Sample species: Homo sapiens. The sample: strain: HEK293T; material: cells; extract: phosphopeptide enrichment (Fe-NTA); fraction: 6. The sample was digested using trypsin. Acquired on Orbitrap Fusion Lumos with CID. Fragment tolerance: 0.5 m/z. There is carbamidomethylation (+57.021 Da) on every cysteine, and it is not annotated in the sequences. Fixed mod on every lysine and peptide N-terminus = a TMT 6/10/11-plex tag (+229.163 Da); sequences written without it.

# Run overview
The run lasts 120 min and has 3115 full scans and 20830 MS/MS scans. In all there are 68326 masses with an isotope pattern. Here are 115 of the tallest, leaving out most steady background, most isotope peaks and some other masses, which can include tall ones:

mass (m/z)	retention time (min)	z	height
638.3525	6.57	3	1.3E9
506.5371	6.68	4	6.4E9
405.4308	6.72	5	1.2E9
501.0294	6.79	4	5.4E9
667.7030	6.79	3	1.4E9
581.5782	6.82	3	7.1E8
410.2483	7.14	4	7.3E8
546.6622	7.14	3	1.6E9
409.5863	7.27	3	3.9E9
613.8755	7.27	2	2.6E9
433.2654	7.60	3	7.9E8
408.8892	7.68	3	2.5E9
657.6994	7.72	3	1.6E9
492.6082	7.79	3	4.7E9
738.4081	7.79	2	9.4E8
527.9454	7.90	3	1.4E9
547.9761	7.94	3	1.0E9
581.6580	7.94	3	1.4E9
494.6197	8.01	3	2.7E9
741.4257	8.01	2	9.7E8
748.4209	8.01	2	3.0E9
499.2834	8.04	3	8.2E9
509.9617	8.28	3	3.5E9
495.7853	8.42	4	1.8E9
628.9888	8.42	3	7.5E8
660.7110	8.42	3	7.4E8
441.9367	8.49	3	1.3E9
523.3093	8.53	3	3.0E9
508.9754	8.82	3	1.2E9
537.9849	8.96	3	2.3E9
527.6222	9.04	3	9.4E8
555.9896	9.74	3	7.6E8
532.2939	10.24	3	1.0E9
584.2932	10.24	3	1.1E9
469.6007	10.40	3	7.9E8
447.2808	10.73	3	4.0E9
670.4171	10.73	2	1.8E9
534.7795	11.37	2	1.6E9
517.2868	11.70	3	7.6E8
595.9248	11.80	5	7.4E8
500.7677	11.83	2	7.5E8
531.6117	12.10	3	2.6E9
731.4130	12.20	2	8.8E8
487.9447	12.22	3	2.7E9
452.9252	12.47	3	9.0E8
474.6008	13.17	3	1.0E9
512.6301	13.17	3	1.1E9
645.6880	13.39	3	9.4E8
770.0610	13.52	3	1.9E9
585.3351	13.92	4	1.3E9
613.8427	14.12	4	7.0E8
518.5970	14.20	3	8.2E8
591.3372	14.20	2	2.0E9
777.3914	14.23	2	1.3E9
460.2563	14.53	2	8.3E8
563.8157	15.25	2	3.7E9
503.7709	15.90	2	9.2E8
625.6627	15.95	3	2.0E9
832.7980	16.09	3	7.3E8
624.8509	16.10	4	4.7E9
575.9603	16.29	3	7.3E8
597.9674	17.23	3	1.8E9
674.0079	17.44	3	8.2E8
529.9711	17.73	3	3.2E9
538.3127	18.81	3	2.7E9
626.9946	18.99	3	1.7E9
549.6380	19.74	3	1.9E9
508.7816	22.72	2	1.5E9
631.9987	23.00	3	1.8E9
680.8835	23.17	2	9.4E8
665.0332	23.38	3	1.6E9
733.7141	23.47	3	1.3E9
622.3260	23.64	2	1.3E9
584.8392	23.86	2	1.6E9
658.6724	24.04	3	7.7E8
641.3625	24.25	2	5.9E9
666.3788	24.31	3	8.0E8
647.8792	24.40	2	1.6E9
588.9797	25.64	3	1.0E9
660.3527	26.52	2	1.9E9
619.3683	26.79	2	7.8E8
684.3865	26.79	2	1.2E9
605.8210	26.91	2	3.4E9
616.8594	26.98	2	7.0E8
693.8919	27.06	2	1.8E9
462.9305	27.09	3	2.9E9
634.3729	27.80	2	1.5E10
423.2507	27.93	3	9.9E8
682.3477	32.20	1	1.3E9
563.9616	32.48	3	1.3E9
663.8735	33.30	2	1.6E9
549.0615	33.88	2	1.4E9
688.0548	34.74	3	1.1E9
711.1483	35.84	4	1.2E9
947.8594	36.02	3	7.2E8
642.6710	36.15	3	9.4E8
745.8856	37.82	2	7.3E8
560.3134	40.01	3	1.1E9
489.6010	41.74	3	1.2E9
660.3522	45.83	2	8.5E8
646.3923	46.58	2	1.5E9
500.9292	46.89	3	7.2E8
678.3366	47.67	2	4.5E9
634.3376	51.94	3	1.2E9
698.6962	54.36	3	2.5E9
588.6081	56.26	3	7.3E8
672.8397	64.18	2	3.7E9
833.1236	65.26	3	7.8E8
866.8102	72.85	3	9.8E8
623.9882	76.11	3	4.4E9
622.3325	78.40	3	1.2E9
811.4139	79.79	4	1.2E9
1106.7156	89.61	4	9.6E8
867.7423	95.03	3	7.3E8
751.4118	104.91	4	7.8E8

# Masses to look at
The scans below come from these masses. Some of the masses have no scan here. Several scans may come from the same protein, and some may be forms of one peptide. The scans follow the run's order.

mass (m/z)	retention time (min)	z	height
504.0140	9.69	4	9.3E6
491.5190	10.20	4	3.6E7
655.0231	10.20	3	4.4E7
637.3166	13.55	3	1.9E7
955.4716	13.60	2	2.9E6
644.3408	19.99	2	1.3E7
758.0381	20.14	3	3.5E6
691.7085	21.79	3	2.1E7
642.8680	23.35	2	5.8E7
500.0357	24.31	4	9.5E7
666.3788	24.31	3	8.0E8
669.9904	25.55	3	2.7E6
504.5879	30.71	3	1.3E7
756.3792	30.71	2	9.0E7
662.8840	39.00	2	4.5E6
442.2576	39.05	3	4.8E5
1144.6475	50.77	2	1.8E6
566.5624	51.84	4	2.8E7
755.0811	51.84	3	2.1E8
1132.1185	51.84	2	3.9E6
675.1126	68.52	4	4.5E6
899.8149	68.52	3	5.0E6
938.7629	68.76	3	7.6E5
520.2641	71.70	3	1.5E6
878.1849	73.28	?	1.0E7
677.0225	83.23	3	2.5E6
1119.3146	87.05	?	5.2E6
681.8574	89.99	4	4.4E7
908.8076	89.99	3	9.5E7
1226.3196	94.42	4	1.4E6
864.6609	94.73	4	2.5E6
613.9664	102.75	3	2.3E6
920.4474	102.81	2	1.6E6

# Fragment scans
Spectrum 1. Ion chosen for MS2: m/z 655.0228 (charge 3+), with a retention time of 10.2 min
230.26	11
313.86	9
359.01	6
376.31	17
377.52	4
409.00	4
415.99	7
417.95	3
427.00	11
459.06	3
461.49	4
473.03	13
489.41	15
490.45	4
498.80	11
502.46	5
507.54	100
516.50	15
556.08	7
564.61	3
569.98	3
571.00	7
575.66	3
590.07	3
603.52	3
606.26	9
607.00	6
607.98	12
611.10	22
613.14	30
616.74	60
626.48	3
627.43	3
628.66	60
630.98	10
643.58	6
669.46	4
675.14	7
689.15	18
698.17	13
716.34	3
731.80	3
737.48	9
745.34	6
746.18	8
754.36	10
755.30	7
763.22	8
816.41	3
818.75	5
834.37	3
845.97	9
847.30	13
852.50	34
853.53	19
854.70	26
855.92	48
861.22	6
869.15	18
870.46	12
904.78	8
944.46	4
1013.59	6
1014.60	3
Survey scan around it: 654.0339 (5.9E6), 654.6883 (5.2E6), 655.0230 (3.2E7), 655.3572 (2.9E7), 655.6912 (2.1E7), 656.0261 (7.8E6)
Possible sequences:
1. KENNS[Phospho]PEHLK, 0.99
From: Breast cancer type 1 susceptibility protein (BRCA1, P38398)
Identified fragments:
376.31  y1
489.41  y2
626.48  y3
313.86  y3(2+)
852.50  y5
427.00  y5(2+)
944.46  b4
473.03  b4(2+)
669.46  b7(2+)
737.48  y4-H2O
461.49  y6-H3PO4(2+)
1013.59  b5-H3PO4
507.54  b5-H3PO4(2+)
556.08  b6-H3PO4(2+)
745.34  b9-H3PO4(2+)
689.15  y9(2+) or b8-H3PO4(2+)
490.45  y2 M+1
853.53  y5 M+1
1014.60  b5-H3PO4 M+1

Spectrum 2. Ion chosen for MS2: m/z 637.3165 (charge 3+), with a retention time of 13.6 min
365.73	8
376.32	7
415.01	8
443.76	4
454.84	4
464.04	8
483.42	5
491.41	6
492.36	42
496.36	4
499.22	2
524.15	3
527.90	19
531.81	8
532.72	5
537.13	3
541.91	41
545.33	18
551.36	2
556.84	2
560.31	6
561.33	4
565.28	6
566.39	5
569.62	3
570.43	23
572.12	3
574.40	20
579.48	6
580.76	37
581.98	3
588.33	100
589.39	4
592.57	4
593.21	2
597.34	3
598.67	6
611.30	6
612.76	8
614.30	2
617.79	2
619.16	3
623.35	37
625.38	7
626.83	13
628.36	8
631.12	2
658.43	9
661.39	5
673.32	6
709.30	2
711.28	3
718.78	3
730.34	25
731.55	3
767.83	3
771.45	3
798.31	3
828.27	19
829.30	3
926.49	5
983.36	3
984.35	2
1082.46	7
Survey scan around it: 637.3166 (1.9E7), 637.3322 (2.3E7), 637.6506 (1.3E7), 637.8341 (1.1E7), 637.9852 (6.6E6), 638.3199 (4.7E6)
Possible sequences:
1. HQSESQGVGLS[Phospho]DK, 0.99
From: Breast cancer type 1 susceptibility protein (BRCA1, P38398)
Identified fragments:
376.32  y1
491.41  y2
658.43  y3
771.45  y4
828.27  y5
556.84  y8(2+)
711.28  b4
798.31  b5
926.49  b6
983.36  b7
492.36  b7(2+)
1082.46  b8
541.91  b8(2+)
570.43  b9(2+)
626.83  b10(2+)
767.83  b12(2+)
560.31  y3-H3PO4
673.32  y4-H3PO4
730.34  y5-H3PO4
443.76  y7-H3PO4(2+)
551.36  y9-H3PO4(2+)
565.28  b3-NH3
661.39  b11-H3PO4(2+)
718.78  b12-H3PO4(2+)
464.04  b6(2+) or y6(2+)
829.30  y5 M+1

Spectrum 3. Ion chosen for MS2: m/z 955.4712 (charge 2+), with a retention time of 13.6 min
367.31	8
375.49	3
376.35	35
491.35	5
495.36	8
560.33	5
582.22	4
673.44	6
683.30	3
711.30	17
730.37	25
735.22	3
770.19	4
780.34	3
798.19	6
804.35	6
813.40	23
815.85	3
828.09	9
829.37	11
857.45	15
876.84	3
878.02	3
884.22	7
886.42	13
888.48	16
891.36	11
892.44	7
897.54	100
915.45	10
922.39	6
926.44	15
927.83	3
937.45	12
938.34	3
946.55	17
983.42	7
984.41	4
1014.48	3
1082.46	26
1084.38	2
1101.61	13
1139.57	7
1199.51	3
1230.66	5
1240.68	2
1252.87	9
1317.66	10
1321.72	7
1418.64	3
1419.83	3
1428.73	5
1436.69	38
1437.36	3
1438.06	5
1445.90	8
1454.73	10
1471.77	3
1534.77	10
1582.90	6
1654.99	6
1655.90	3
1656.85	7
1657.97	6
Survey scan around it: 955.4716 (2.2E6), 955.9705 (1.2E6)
Same neutral mass as scan 2, in a different charge state and at about the same time. Recurring here: scan 2's b4, b6, b7, b8, y1 and y2.
Possible sequences:
1. HQSESQGVGLS[Phospho]DK, 0.99
From: Breast cancer type 1 susceptibility protein (BRCA1, P38398)
Identified fragments:
376.35  y1
491.35  y2
1199.51  y9
367.31  b1
495.36  b2
582.22  b3
711.30  b4
926.44  b6
983.42  b7
1082.46  b8
1139.57  b9
1252.87  b10
1419.83  b11
1534.77  b12
560.33  y3-H3PO4
673.44  y4-H3PO4
730.37  y5-H3PO4
829.37  y6-H3PO4
886.42  y7-H3PO4
1014.48  y8-H3PO4
1101.61  y9-H3PO4
1230.66  y10-H3PO4
1317.66  y11-H3PO4
1445.90  y12-H3PO4
780.34  b5-H2O
1321.72  b11-H3PO4
1436.69  b12-H3PO4
683.30  a4
946.55  p-H2O(2+)
984.41  b7 M+1

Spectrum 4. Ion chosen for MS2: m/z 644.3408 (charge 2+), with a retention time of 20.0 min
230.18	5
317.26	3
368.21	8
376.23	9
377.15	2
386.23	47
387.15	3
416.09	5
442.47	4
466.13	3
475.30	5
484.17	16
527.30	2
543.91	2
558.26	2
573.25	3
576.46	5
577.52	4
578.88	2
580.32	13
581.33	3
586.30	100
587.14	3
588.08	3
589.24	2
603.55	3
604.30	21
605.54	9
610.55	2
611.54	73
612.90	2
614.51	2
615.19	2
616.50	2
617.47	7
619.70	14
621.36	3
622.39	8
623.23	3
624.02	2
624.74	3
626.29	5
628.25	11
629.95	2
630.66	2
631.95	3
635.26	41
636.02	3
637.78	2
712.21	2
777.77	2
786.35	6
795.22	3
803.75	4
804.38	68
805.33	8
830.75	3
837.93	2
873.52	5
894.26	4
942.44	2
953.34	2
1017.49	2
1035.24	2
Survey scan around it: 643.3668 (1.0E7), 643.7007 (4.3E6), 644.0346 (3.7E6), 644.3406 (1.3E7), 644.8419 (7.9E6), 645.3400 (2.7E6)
Possible sequences:
1. SS[Phospho]PMTVK, 0.98
From: BCL11 transcription factor A (BCL11A, Q9H165)
Identified fragments:
376.23  y1
475.30  y2
576.46  y3
804.38  y5
317.26  b1
484.17  b2
712.21  b4
786.35  y5-H2O
873.52  y6-H3PO4
386.23  b2-H3PO4
466.13  b2-H2O
795.22  b5-H2O
635.26  p-H2O(2+)
377.15  y1 M+1
387.15  b2-H3PO4 M+1
805.33  y5 M+1

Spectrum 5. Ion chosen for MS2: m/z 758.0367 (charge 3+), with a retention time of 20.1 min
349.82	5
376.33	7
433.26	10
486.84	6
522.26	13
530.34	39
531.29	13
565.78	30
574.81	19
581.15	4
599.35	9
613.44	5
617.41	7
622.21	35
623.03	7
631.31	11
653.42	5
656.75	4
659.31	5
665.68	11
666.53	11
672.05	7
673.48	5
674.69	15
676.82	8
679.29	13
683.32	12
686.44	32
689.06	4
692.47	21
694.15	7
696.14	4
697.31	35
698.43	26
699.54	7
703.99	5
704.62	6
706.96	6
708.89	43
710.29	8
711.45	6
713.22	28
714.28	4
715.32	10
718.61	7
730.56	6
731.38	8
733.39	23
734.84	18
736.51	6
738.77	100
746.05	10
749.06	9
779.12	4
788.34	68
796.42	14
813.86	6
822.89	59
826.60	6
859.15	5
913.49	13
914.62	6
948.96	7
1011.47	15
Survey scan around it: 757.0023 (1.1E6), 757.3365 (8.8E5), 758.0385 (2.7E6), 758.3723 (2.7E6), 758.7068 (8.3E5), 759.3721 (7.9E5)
Possible sequences:
1. MSHSSSGSASLSQVS[Phospho]PGK, 0.99
From: Transcription factor SPT20 homolog (SUPT20H, Q8NEM7)
Identified fragments:
376.33  y1
433.26  y2
530.34  y3
697.31  y4
796.42  y5
1011.47  y7
574.81  b10(2+)
631.31  b11(2+)
674.69  b12(2+)
738.77  b13(2+)
788.34  b14(2+)
948.96  b17(2+)
599.35  y4-H3PO4
679.29  y4-H2O
826.60  y6-H3PO4
522.26  b9-H2O(2+)
565.78  b10-H2O(2+)
622.21  b11-H2O(2+)
822.89  b15-H3PO4(2+)
731.38  a5

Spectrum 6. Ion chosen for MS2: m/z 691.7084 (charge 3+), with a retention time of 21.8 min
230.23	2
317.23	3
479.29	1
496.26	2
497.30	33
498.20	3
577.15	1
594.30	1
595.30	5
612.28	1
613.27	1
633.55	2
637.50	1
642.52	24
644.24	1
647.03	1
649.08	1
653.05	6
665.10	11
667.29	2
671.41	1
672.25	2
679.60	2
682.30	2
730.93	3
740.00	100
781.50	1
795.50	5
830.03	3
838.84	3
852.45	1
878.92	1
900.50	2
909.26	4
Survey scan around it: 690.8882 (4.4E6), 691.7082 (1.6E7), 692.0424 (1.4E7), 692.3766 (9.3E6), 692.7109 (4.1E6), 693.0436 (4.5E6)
Possible sequences:
1. SPT[Phospho]PPPSSKPSSIPR, 0.60
2. SPTPPPSSKPSS[Phospho]IPR, 0.10
3. SPTPPPSSKPS[Phospho]SIPR, 0.10
4. S[Phospho]PTPPPSSKPSSIPR, 0.10
Same sequence; the site is what is uncertain.
From: Transcription factor SPT20 homolog (SUPT20H, Q8NEM7)
Identified fragments, assuming the first:
642.52  y10(2+)
740.00  y12(2+)
317.23  b1
595.30  b3
730.93  y12-H2O(2+)
830.03  y14-H3PO4(2+)
497.30  b3-H3PO4
498.20  b3-H3PO4 M+1

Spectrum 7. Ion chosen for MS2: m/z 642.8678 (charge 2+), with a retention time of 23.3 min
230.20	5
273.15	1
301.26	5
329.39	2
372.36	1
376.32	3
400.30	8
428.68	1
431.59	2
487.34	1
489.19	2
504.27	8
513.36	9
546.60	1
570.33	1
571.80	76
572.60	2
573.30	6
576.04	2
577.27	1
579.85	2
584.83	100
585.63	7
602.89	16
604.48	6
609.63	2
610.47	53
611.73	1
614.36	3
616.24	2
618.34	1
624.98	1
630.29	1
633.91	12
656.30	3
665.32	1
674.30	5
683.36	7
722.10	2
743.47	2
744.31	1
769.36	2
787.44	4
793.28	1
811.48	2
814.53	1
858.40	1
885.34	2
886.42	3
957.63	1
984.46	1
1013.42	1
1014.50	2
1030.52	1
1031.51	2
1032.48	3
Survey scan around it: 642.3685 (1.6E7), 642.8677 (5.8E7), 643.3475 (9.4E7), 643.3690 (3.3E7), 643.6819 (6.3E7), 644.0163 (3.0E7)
Possible sequences:
1. AVLTS[Phospho]QK, 0.90
From: Breast cancer type 1 susceptibility protein (BRCA1, P38398)
Identified fragments:
376.32  y1
504.27  y2
301.26  b1
400.30  b2
513.36  b3
614.36  b4
573.30  y3-H3PO4
674.30  y4-H3PO4
787.44  y5-H3PO4
886.42  y6-H3PO4
683.36  b5-H3PO4
811.48  b6-H3PO4
633.91  p-H2O(2+)

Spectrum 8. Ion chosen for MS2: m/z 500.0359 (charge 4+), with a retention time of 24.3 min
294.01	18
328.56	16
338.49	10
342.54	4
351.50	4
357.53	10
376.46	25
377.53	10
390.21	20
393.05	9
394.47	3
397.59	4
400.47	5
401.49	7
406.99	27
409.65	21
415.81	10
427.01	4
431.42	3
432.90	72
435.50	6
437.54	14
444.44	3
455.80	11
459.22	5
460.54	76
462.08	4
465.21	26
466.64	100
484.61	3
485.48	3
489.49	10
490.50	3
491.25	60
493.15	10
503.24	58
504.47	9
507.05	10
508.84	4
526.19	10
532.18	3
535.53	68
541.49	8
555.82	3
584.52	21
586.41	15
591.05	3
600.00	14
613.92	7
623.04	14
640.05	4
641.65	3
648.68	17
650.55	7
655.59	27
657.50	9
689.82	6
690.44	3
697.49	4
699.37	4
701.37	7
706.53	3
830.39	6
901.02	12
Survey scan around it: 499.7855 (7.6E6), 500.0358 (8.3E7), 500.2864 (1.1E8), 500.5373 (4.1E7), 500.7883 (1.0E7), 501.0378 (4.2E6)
Possible sequences:
1. TTAPTEGKS[Phospho]PLK, 0.99
From: RNA-binding protein 15 (RBM15, Q96T37)
Identified fragments:
376.46  y1
489.49  y2
586.41  y3
584.52  y6(2+)
390.21  y6(3+)
432.90  y7(3+)
503.24  b3
701.37  b5
830.39  b6
415.81  b6(2+)
623.04  b8(2+)
507.05  y5-H3PO4(2+)
535.53  y6-H3PO4(2+)
600.00  y7-H3PO4(2+)
650.55  y8-H3PO4(2+)
657.50  b9-H3PO4(2+)
466.64  y8(3+) or y9-H3PO4(3+)
490.50  y2 M+1

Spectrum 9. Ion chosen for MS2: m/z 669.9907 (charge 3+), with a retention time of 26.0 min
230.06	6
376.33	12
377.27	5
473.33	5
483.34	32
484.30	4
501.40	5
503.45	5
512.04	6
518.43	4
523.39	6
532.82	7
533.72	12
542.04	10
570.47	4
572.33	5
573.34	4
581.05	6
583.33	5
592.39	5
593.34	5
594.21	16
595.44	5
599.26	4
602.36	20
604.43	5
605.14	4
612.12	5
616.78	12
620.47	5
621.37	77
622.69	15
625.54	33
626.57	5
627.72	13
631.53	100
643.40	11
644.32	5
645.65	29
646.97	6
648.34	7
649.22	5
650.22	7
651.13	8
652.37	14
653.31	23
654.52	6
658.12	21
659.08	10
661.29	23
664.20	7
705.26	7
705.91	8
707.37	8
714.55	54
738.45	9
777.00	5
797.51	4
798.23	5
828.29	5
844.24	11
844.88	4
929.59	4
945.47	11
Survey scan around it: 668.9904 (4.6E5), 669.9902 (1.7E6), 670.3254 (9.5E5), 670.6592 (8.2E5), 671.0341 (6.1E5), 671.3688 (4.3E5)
Possible sequences:
1. SPS[Phospho]PFTHTHLAQGYR, 0.55
2. SPSPFT[Phospho]HTHLAQGYR, 0.25
3. S[Phospho]PSPFTHTHLAQGYR, 0.20
Same sequence; the site is what is uncertain.
From: Breast cancer type 1 susceptibility protein (BRCA1, P38398)
Identified fragments, assuming the first:
594.21  y5
707.37  y6
844.24  y7
945.47  y8
473.33  y8(2+)
542.04  y9(2+)
592.39  y10(2+)
714.55  y12(2+)
533.72  b8-H3PO4(2+)
602.36  b9-H3PO4(2+)
483.34  b7-H3PO4(2+) or b3-H3PO4

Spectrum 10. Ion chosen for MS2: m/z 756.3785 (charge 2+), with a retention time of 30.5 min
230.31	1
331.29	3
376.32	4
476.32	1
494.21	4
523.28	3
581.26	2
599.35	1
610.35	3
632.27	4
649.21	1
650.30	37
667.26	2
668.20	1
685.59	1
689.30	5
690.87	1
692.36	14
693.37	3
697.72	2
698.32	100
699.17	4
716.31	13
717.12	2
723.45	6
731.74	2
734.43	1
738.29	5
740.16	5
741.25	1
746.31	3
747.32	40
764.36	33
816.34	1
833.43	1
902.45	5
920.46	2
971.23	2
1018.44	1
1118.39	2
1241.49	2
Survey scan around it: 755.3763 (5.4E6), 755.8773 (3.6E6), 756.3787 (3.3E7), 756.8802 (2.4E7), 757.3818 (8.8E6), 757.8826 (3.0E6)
Possible sequences:
1. TYSS[Phospho]PGSFK, 0.98
From: Zinc finger CCHC domain-containing protein 7 (ZCCHC7, Q8N3Z6)
Identified fragments:
376.32  y1
523.28  y2
610.35  y3
764.36  y5
331.29  b1
494.21  b2
581.26  b3
902.45  b6
746.31  y5-H2O
833.43  y6-H3PO4
920.46  y7-H3PO4
650.30  b4-H3PO4
1118.39  b8-H2O

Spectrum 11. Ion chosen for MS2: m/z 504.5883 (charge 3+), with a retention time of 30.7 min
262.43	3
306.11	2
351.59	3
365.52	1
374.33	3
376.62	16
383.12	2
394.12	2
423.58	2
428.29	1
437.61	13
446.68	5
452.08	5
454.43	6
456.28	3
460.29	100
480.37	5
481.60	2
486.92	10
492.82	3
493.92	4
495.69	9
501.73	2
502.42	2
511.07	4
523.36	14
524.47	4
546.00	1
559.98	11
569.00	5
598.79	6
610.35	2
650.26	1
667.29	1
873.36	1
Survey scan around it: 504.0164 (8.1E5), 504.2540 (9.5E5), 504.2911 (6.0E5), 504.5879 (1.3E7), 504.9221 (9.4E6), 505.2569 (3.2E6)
Possible sequences:
1. TYSS[Phospho]PGSFK, 0.65
2. TYS[Phospho]SPGSFK, 0.25
Same sequence; the site is what is uncertain.
From: Zinc finger CCHC domain-containing protein 7 (ZCCHC7, Q8N3Z6)
Identified fragments, assuming the first:
523.36  y2
262.43  y2(2+)
495.69  b7(2+)
569.00  b8(2+)
650.26  b4-H3PO4
559.98  b8-H2O(2+)
524.47  y2 M+1

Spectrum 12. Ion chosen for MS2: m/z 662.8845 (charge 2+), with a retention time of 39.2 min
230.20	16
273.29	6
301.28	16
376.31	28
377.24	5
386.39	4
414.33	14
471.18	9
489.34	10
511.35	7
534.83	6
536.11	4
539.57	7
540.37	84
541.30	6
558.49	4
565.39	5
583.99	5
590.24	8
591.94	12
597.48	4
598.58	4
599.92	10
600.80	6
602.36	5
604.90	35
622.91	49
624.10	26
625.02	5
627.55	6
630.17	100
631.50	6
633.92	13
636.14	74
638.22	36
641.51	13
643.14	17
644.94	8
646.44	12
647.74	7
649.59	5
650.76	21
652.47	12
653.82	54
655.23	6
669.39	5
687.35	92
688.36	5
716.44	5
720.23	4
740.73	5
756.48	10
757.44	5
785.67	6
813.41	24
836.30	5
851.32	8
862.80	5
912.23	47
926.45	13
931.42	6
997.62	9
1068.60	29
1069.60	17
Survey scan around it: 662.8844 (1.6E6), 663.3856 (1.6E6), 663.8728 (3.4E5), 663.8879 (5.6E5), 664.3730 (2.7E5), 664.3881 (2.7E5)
Possible sequences:
1. ALGS[Phospho]PTLK, 0.99
From: Protein FAM110B (FAM110B, Q8TC76)
Identified fragments:
376.31  y1
489.34  y2
687.35  y4
301.28  b1
414.33  b2
638.22  b4
669.39  y4-H2O
756.48  y5-H3PO4
813.41  y6-H3PO4
540.37  b4-H3PO4
931.42  b7-H2O
273.29  a1
386.39  a2
653.82  p-H2O(2+)
377.24  y1 M+1
541.30  b4-H3PO4 M+1
688.36  y4 M+1
757.44  y5-H3PO4 M+1

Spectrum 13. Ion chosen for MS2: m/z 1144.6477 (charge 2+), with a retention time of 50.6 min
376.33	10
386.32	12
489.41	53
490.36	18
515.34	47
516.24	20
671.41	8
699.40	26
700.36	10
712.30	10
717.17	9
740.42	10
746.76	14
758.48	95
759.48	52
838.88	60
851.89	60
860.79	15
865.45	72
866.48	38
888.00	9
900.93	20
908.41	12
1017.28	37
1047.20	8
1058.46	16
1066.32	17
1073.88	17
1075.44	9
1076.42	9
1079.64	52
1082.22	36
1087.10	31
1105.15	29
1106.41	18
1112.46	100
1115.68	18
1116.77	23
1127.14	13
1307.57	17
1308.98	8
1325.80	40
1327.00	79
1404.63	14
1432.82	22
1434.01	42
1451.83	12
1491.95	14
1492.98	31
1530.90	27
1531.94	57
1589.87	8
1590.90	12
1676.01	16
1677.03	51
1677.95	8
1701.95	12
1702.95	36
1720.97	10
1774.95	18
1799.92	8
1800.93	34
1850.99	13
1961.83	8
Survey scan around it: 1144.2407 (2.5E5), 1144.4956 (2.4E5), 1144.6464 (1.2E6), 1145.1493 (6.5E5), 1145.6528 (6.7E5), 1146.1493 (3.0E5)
Possible sequences:
1. GVEPSPS[Phospho]PIKPGDIK, 0.99
From: Ubiquitin recognition factor in ER-associated degradation protein 1 (UFD1, Q92890)
Identified fragments:
376.33  y1
489.41  y2
758.48  y5
1115.68  y6
1325.80  y8
1492.98  y9
1589.87  y10
1677.03  y11
386.32  b2
515.34  b3
699.40  b5
1530.90  b10
1799.92  b13
740.42  y5-H2O
1491.95  y10-H3PO4
1676.01  y12-H3PO4
865.45  b7-H3PO4
1432.82  b10-H3PO4
717.17  b10-H3PO4(2+)
1701.95  b13-H3PO4
851.89  b13-H3PO4(2+)
671.41  a5
746.76  y10-H3PO4(2+) or y9(2+)
838.88  y11(2+) or y12-H3PO4(2+)
490.36  y2 M+1
516.24  b3 M+1
700.36  b5 M+1
759.48  y5 M+1
866.48  b7-H3PO4 M+1
1677.95  y11 M+1

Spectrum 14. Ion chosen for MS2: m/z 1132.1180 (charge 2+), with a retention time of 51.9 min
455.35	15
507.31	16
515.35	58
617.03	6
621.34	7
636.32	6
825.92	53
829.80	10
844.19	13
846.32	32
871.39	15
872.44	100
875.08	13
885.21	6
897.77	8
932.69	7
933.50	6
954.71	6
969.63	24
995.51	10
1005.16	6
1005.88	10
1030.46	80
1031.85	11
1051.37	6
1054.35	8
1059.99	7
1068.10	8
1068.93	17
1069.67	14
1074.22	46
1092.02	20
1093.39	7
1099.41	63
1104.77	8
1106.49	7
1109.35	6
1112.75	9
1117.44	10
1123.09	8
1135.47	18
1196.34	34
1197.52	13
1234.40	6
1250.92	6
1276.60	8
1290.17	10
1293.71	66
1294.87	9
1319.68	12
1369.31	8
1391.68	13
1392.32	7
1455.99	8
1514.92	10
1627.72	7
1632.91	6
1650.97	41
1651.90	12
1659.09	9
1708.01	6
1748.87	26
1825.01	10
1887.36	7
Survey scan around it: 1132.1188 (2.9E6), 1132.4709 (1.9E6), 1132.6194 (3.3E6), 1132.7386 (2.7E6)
Possible sequences:
1. AVDKPPS[Phospho]PSPIEMK, 0.95
From: BCL11 transcription factor A (BCL11A, Q9H165)
Identified fragments:
507.31  y2
636.32  y3
846.32  y5
1030.46  y7
1391.68  y10
1748.87  y11
875.08  y11(2+)
932.69  y12(2+)
515.35  b3
872.44  b4
969.63  b5
1514.92  b10
1627.72  b11
1099.41  y8-H3PO4
1276.60  y9-H2O
1293.71  y10-H3PO4
1650.97  y11-H3PO4
825.92  y11-H3PO4(2+)
1135.47  b7-H3PO4
617.03  b8-H3PO4(2+)
1319.68  b9-H3PO4
1659.09  b12-H3PO4
1123.09  p-H2O(2+)
1294.87  y10-H3PO4 M+1
1651.90  y11-H3PO4 M+1

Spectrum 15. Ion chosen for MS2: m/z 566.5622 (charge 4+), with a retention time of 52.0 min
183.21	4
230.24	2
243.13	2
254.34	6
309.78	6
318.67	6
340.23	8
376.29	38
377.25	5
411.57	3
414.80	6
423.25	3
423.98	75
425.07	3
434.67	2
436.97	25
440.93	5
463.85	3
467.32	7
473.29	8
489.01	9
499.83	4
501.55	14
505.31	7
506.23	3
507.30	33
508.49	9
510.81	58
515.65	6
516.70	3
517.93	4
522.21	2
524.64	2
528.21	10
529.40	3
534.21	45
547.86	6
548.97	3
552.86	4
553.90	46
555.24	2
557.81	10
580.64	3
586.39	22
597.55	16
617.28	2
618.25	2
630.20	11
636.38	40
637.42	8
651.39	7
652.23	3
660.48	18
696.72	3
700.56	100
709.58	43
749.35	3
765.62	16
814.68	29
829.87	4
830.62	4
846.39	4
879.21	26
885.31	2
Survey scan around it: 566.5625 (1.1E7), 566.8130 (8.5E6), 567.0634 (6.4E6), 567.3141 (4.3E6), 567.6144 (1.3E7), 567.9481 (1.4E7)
The same neutral mass as scan 14, at another charge and at about the same time. The peaks in common include that scan's y2, y3 and y5.
Possible sequences:
1. AVDKPPS[Phospho]PSPIEMK, 0.90
2. AVDKPPSPS[Phospho]PIEMK, 0.05
Same sequence; the site is what is uncertain.
From: BCL11 transcription factor A (BCL11A, Q9H165)
Identified fragments, assuming the first:
376.29  y1
507.30  y2
636.38  y3
846.39  y5
423.98  y5(2+)
436.97  b4(2+)
534.21  b6(2+)
709.58  b9(2+)
814.68  b11(2+)
879.21  b12(2+)
660.48  b9-H3PO4(2+)
700.56  b9-H2O(2+)
765.62  b11-H3PO4(2+)
377.25  y1 M+1
508.49  y2 M+1
637.42  y3 M+1

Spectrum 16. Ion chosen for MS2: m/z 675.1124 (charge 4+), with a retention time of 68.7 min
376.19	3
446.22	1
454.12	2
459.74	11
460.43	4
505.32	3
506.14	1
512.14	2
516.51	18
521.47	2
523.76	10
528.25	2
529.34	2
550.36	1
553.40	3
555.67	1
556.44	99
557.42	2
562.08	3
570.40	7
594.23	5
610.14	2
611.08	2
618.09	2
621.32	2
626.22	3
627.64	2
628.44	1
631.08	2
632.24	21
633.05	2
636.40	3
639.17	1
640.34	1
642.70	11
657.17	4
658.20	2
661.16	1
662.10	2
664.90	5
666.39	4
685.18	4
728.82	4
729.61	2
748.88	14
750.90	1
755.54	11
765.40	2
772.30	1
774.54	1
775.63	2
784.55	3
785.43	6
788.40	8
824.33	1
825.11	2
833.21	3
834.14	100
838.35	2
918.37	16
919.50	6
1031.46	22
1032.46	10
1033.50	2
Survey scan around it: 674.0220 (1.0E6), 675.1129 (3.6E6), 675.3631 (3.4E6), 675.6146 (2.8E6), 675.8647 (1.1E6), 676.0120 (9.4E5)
Possible sequences:
1. VEAPEYIPISDDPKAS[Phospho]AK, 0.99
From: Lysine-rich nucleolar protein 1 (KNOP1, Q1ED39)
Identified fragments:
376.19  y1
570.40  y6(2+)
728.82  y9(2+)
834.14  y11(2+)
556.44  y11(3+)
626.22  b4
755.54  b5
918.37  b6
459.74  b6(2+)
1031.46  b7
621.32  b9(2+)
664.90  b10(2+)
636.40  y8-H3PO4(2+)
516.51  b7(2+) or y3-H3PO4
523.76  y11-H3PO4(3+) or y10(3+)
919.50  b6 M+1
1032.46  b7 M+1

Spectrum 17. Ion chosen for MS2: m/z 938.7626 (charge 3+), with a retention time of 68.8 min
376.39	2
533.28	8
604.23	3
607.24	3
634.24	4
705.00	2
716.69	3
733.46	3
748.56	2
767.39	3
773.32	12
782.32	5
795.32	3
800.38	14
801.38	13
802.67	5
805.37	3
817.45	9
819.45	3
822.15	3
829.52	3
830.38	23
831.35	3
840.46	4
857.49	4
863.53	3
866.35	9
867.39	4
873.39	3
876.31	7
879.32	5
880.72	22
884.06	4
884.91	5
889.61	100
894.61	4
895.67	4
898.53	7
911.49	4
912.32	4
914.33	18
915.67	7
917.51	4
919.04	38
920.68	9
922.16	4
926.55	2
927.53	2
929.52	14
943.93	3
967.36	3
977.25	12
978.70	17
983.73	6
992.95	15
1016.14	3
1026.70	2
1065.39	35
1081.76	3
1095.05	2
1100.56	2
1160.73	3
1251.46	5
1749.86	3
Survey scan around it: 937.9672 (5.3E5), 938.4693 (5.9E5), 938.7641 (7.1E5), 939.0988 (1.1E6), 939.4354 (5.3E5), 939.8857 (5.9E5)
Possible sequences:
1. SMVSPVPS[Phospho]PTGTISVPNSCPAS[Phospho]PR, 0.65
2. SMVSPVPSPTGT[Phospho]ISVPNSCPAS[Phospho]PR, 0.15
3. SMVSPVPSPT[Phospho]GTISVPNSCPAS[Phospho]PR, 0.05
Same sequence; the site is what is uncertain.
From: Forkhead box protein K1 (FOXK1, P85037)
Identified fragments, assuming the first:
607.24  y5
767.39  y6
1065.39  y9
533.28  y9(2+)
1251.46  y11
992.95  y18(2+)
634.24  b4
830.38  b6
782.32  b13(2+)
1749.86  b15
967.36  y9-H3PO4
943.93  y18-H3PO4(2+)
773.32  b13-H2O(2+)
866.35  b15-H2O(2+)
831.35  b6 M+1

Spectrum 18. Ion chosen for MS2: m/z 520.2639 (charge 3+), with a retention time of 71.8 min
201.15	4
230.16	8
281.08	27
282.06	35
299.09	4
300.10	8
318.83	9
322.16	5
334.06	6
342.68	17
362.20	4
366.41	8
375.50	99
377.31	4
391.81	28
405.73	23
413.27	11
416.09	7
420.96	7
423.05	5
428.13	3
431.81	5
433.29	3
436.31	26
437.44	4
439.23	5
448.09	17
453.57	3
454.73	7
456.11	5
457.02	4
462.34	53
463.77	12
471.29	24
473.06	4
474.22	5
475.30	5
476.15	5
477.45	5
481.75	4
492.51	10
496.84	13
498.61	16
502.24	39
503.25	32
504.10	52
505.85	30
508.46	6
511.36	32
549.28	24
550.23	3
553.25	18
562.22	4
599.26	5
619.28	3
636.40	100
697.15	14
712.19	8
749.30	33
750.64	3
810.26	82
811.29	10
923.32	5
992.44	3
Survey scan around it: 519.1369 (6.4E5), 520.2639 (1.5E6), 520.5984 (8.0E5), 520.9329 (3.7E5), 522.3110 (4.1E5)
Possible sequences:
1. ANS[Phospho]DIISLNFR, 0.90
From: Protein FAM110B (FAM110B, Q8TC76)
Identified fragments:
322.16  y2
436.31  y3
549.28  y4
636.40  y5
318.83  y5(2+)
749.30  y6
375.50  y6(2+)
431.81  y7(2+)
697.15  b4
810.26  b5
405.73  b5(2+)
923.32  b6
462.34  b6(2+)
505.85  b7(2+)
562.22  b8(2+)
599.26  b4-H3PO4
712.19  b5-H3PO4
413.27  b6-H3PO4(2+)
992.44  b7-H2O
496.84  b7-H2O(2+)
553.25  b8-H2O(2+)
437.44  y3 M+1
550.23  y4 M+1
811.29  b5 M+1

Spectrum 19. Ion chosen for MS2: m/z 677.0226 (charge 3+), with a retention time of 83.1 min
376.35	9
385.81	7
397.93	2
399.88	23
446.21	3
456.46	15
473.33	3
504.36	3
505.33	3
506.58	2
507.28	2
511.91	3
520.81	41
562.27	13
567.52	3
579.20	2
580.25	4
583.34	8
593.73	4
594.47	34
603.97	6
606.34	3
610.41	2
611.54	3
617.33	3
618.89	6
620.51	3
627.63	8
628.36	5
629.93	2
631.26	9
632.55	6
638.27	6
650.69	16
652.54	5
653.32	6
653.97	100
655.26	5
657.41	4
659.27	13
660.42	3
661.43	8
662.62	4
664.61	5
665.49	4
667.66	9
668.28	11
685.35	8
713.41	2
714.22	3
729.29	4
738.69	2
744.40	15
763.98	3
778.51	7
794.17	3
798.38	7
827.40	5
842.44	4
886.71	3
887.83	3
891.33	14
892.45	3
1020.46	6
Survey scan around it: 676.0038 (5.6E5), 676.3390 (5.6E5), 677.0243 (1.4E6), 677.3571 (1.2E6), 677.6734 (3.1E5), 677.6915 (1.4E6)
Possible sequences:
1. QVFGHLEFLS[Phospho]GEK, 0.99
From: Lysine-rich nucleolar protein 1 (KNOP1, Q1ED39)
Identified fragments:
376.35  y1
505.33  y2
562.27  y3
729.29  y4
842.44  y5
661.43  b4
798.38  b5
399.88  b5(2+)
456.46  b6(2+)
520.81  b7(2+)
594.47  b8(2+)
650.69  b9(2+)
631.26  y4-H3PO4
744.40  y5-H3PO4
662.62  b4 M+1

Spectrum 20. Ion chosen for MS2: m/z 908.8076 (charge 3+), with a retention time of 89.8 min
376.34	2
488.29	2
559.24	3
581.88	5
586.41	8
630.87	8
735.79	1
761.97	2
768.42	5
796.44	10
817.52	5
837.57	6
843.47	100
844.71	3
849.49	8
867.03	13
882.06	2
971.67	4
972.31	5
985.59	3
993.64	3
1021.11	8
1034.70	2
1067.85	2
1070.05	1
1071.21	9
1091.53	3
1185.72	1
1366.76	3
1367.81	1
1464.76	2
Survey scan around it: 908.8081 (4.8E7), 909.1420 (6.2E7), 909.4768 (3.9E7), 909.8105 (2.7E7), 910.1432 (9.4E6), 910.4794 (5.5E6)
Possible sequences:
1. EEAPAS[Phospho]PLRPLYPQIS[Phospho]PLK, 0.99
From: Forkhead box protein K1 (FOXK1, P85037)
Identified fragments:
586.41  y3
1091.53  y7
1464.76  y10
488.29  b2
559.24  b3
630.87  b9(2+)
849.49  y5-NH3
993.64  y7-H3PO4
1366.76  y10-H3PO4
867.03  y13-H3PO4(2+)
796.44  b6-H3PO4
581.88  b9-H3PO4(2+)
1021.11  b16-H3PO4(2+)

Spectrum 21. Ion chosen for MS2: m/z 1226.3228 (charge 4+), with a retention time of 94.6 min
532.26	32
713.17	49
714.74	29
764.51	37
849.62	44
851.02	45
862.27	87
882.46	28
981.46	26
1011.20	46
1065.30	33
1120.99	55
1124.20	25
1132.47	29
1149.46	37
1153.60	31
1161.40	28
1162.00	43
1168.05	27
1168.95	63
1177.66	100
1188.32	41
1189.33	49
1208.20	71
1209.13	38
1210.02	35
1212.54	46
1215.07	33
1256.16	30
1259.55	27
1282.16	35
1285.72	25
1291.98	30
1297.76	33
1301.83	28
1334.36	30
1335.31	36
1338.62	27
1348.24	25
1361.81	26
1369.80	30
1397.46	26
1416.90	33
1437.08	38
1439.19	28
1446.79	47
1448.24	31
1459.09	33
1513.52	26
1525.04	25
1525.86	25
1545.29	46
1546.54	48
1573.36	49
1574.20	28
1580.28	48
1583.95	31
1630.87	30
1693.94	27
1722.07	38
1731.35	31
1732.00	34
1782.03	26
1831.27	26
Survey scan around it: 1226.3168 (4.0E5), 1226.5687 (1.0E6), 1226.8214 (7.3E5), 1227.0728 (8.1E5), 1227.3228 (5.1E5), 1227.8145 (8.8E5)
Possible sequences: none found

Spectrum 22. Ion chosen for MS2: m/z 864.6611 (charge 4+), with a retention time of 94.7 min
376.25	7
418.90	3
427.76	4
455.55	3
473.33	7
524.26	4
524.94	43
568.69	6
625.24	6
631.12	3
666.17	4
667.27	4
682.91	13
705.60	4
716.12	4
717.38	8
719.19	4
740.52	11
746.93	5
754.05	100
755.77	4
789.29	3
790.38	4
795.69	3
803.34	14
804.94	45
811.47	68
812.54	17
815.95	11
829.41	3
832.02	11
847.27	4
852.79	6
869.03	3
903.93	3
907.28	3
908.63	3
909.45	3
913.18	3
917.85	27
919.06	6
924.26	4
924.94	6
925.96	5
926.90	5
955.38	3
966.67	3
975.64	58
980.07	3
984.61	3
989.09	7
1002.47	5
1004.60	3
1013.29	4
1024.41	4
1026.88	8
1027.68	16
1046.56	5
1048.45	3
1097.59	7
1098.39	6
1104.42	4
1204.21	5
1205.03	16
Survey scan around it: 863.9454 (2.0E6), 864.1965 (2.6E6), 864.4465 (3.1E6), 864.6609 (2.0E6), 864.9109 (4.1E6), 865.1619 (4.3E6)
Possible sequences:
1. VGHMS[Phospho]SVELDDELLDPDMDPPHPFPK, 0.50
2. VGHMSS[Phospho]VELDDELLDPDMDPPHPFPK, 0.45
Same sequence; the site is what is uncertain.
From: H(+)/Cl(-) exchange transporter 7 (CLCN7, P51798)
Identified fragments, assuming the first:
376.25  y1
473.33  y2
717.38  y4
1048.45  y7
524.94  y7(2+)
754.05  y11(2+)
811.47  y12(2+)
1046.56  y16(2+)
682.91  b10(2+)
740.52  b11(2+)
804.94  b12(2+)
917.85  b14(2+)
975.64  b15(2+)
1027.68  b25(3+)
803.34  b5-H2O
869.03  b14-H3PO4(2+)
1204.21  b20-H3PO4(2+)

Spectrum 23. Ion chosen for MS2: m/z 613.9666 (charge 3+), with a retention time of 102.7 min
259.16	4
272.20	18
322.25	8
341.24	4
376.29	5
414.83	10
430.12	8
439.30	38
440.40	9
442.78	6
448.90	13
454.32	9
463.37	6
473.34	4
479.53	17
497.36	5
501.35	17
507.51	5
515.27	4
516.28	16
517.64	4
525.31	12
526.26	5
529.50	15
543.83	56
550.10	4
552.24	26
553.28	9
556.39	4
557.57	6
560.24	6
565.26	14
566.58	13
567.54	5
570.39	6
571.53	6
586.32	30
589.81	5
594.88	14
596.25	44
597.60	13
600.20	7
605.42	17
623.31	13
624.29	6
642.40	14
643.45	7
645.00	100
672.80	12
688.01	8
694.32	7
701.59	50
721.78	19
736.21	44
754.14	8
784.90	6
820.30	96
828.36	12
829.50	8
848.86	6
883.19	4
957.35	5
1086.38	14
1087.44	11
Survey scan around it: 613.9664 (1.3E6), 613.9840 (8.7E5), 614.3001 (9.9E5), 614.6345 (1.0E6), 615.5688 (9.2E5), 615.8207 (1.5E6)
Possible sequences:
1. LGELWEEMALS[Phospho]PR, 0.99
From: G patch domain-containing protein 2-like (GPATCH2L, Q9NWQ4)
Identified fragments:
272.20  y2
439.30  y3
552.24  y4
623.31  y5
642.40  b4
828.36  b5
414.83  b5(2+)
479.53  b6(2+)
543.83  b7(2+)
645.00  b9(2+)
701.59  b10(2+)
341.24  y3-H3PO4
454.32  y4-H3PO4
525.31  y5-H3PO4
736.21  b11-H3PO4(2+)
501.35  a3
440.40  y3 M+1
526.26  y5-H3PO4 M+1
553.28  y4 M+1
624.29  y5 M+1
643.45  b4 M+1
829.50  b5 M+1

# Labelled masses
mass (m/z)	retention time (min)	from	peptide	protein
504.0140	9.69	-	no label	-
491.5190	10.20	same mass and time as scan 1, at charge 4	KENNS[Phospho]PEHLK	BRCA1
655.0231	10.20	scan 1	KENNS[Phospho]PEHLK	BRCA1
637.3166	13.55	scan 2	HQSESQGVGLS[Phospho]DK	BRCA1
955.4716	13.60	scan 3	HQSESQGVGLS[Phospho]DK	BRCA1
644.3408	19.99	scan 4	SS[Phospho]PMTVK	BCL11A
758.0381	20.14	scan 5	MSHSSSGSASLSQVS[Phospho]PGK	SUPT20H
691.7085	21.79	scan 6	SPT[Phospho]PPPSSKPSSIPR (site uncertain)	SUPT20H
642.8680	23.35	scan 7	AVLTS[Phospho]QK	BRCA1
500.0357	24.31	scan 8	TTAPTEGKS[Phospho]PLK	RBM15
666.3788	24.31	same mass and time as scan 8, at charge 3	TTAPTEGKS[Phospho]PLK	RBM15
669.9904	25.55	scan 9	SPS[Phospho]PFTHTHLAQGYR (site uncertain)	BRCA1
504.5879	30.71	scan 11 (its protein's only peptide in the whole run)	TYSS[Phospho]PGSFK (site uncertain)	ZCCHC7 (rests on one peptide)
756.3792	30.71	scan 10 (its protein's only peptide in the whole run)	TYSS[Phospho]PGSFK	ZCCHC7 (rests on one peptide)
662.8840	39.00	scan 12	ALGS[Phospho]PTLK	FAM110B
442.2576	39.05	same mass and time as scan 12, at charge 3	ALGS[Phospho]PTLK	FAM110B
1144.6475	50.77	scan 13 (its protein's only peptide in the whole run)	GVEPSPS[Phospho]PIKPGDIK	UFD1 (rests on one peptide)
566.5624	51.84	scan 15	AVDKPPS[Phospho]PSPIEMK (site uncertain)	BCL11A
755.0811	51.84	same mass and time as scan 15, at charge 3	AVDKPPS[Phospho]PSPIEMK (site uncertain)	BCL11A
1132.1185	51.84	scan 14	AVDKPPS[Phospho]PSPIEMK	BCL11A
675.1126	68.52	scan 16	VEAPEYIPISDDPKAS[Phospho]AK	KNOP1
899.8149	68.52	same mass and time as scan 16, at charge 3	VEAPEYIPISDDPKAS[Phospho]AK	KNOP1
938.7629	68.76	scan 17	SMVSPVPS[Phospho]PTGTISVPNSCPAS[Phospho]PR (site uncertain)	FOXK1
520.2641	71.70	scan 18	ANS[Phospho]DIISLNFR	FAM110B
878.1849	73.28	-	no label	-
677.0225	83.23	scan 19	QVFGHLEFLS[Phospho]GEK	KNOP1
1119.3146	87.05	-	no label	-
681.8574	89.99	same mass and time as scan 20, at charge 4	EEAPAS[Phospho]PLRPLYPQIS[Phospho]PLK	FOXK1
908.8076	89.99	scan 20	EEAPAS[Phospho]PLRPLYPQIS[Phospho]PLK	FOXK1
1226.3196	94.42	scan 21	no label	-
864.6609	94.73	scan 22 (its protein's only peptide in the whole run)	VGHMS[Phospho]SVELDDELLDPDMDPPHPFPK (site uncertain)	CLCN7 (rests on one peptide)
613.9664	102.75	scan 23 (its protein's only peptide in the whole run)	LGELWEEMALS[Phospho]PR	GPATCH2L (rests on one peptide)
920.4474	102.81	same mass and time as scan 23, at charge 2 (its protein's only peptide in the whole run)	LGELWEEMALS[Phospho]PR	GPATCH2L (rests on one peptide)

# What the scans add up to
- Scans 1, 2, 3, 7 and 9: 4 peptides of Breast cancer type 1 susceptibility protein (BRCA1, P38398). These scans cover residues 110-119, 1189-1203, 1326-1338 and 1453-1459 of its 1863 residues.
- Scans 4, 14 and 15: 2 peptides of BCL11 transcription factor A (BCL11A, Q9H165). These scans cover residues 80-93 and 431-437 of its 835 residues.
- Scans 5 and 6: 2 peptides of Transcription factor SPT20 homolog (SUPT20H, Q8NEM7). These scans cover residues 423-440 and 492-506 of its 779 residues.
- Scans 12 and 18: 2 peptides of Protein FAM110B (FAM110B, Q8TC76). These scans cover residues 92-99 and 299-309 of its 370 residues.
- Scans 16 and 19: 2 peptides of Lysine-rich nucleolar protein 1 (KNOP1, Q1ED39). These scans cover residues 102-114 and 250-267 of its 458 residues.
- Scans 17 and 20: 2 peptides of Forkhead box protein K1 (FOXK1, P85037). These scans cover residues 208-226 and 236-259 of its 733 residues.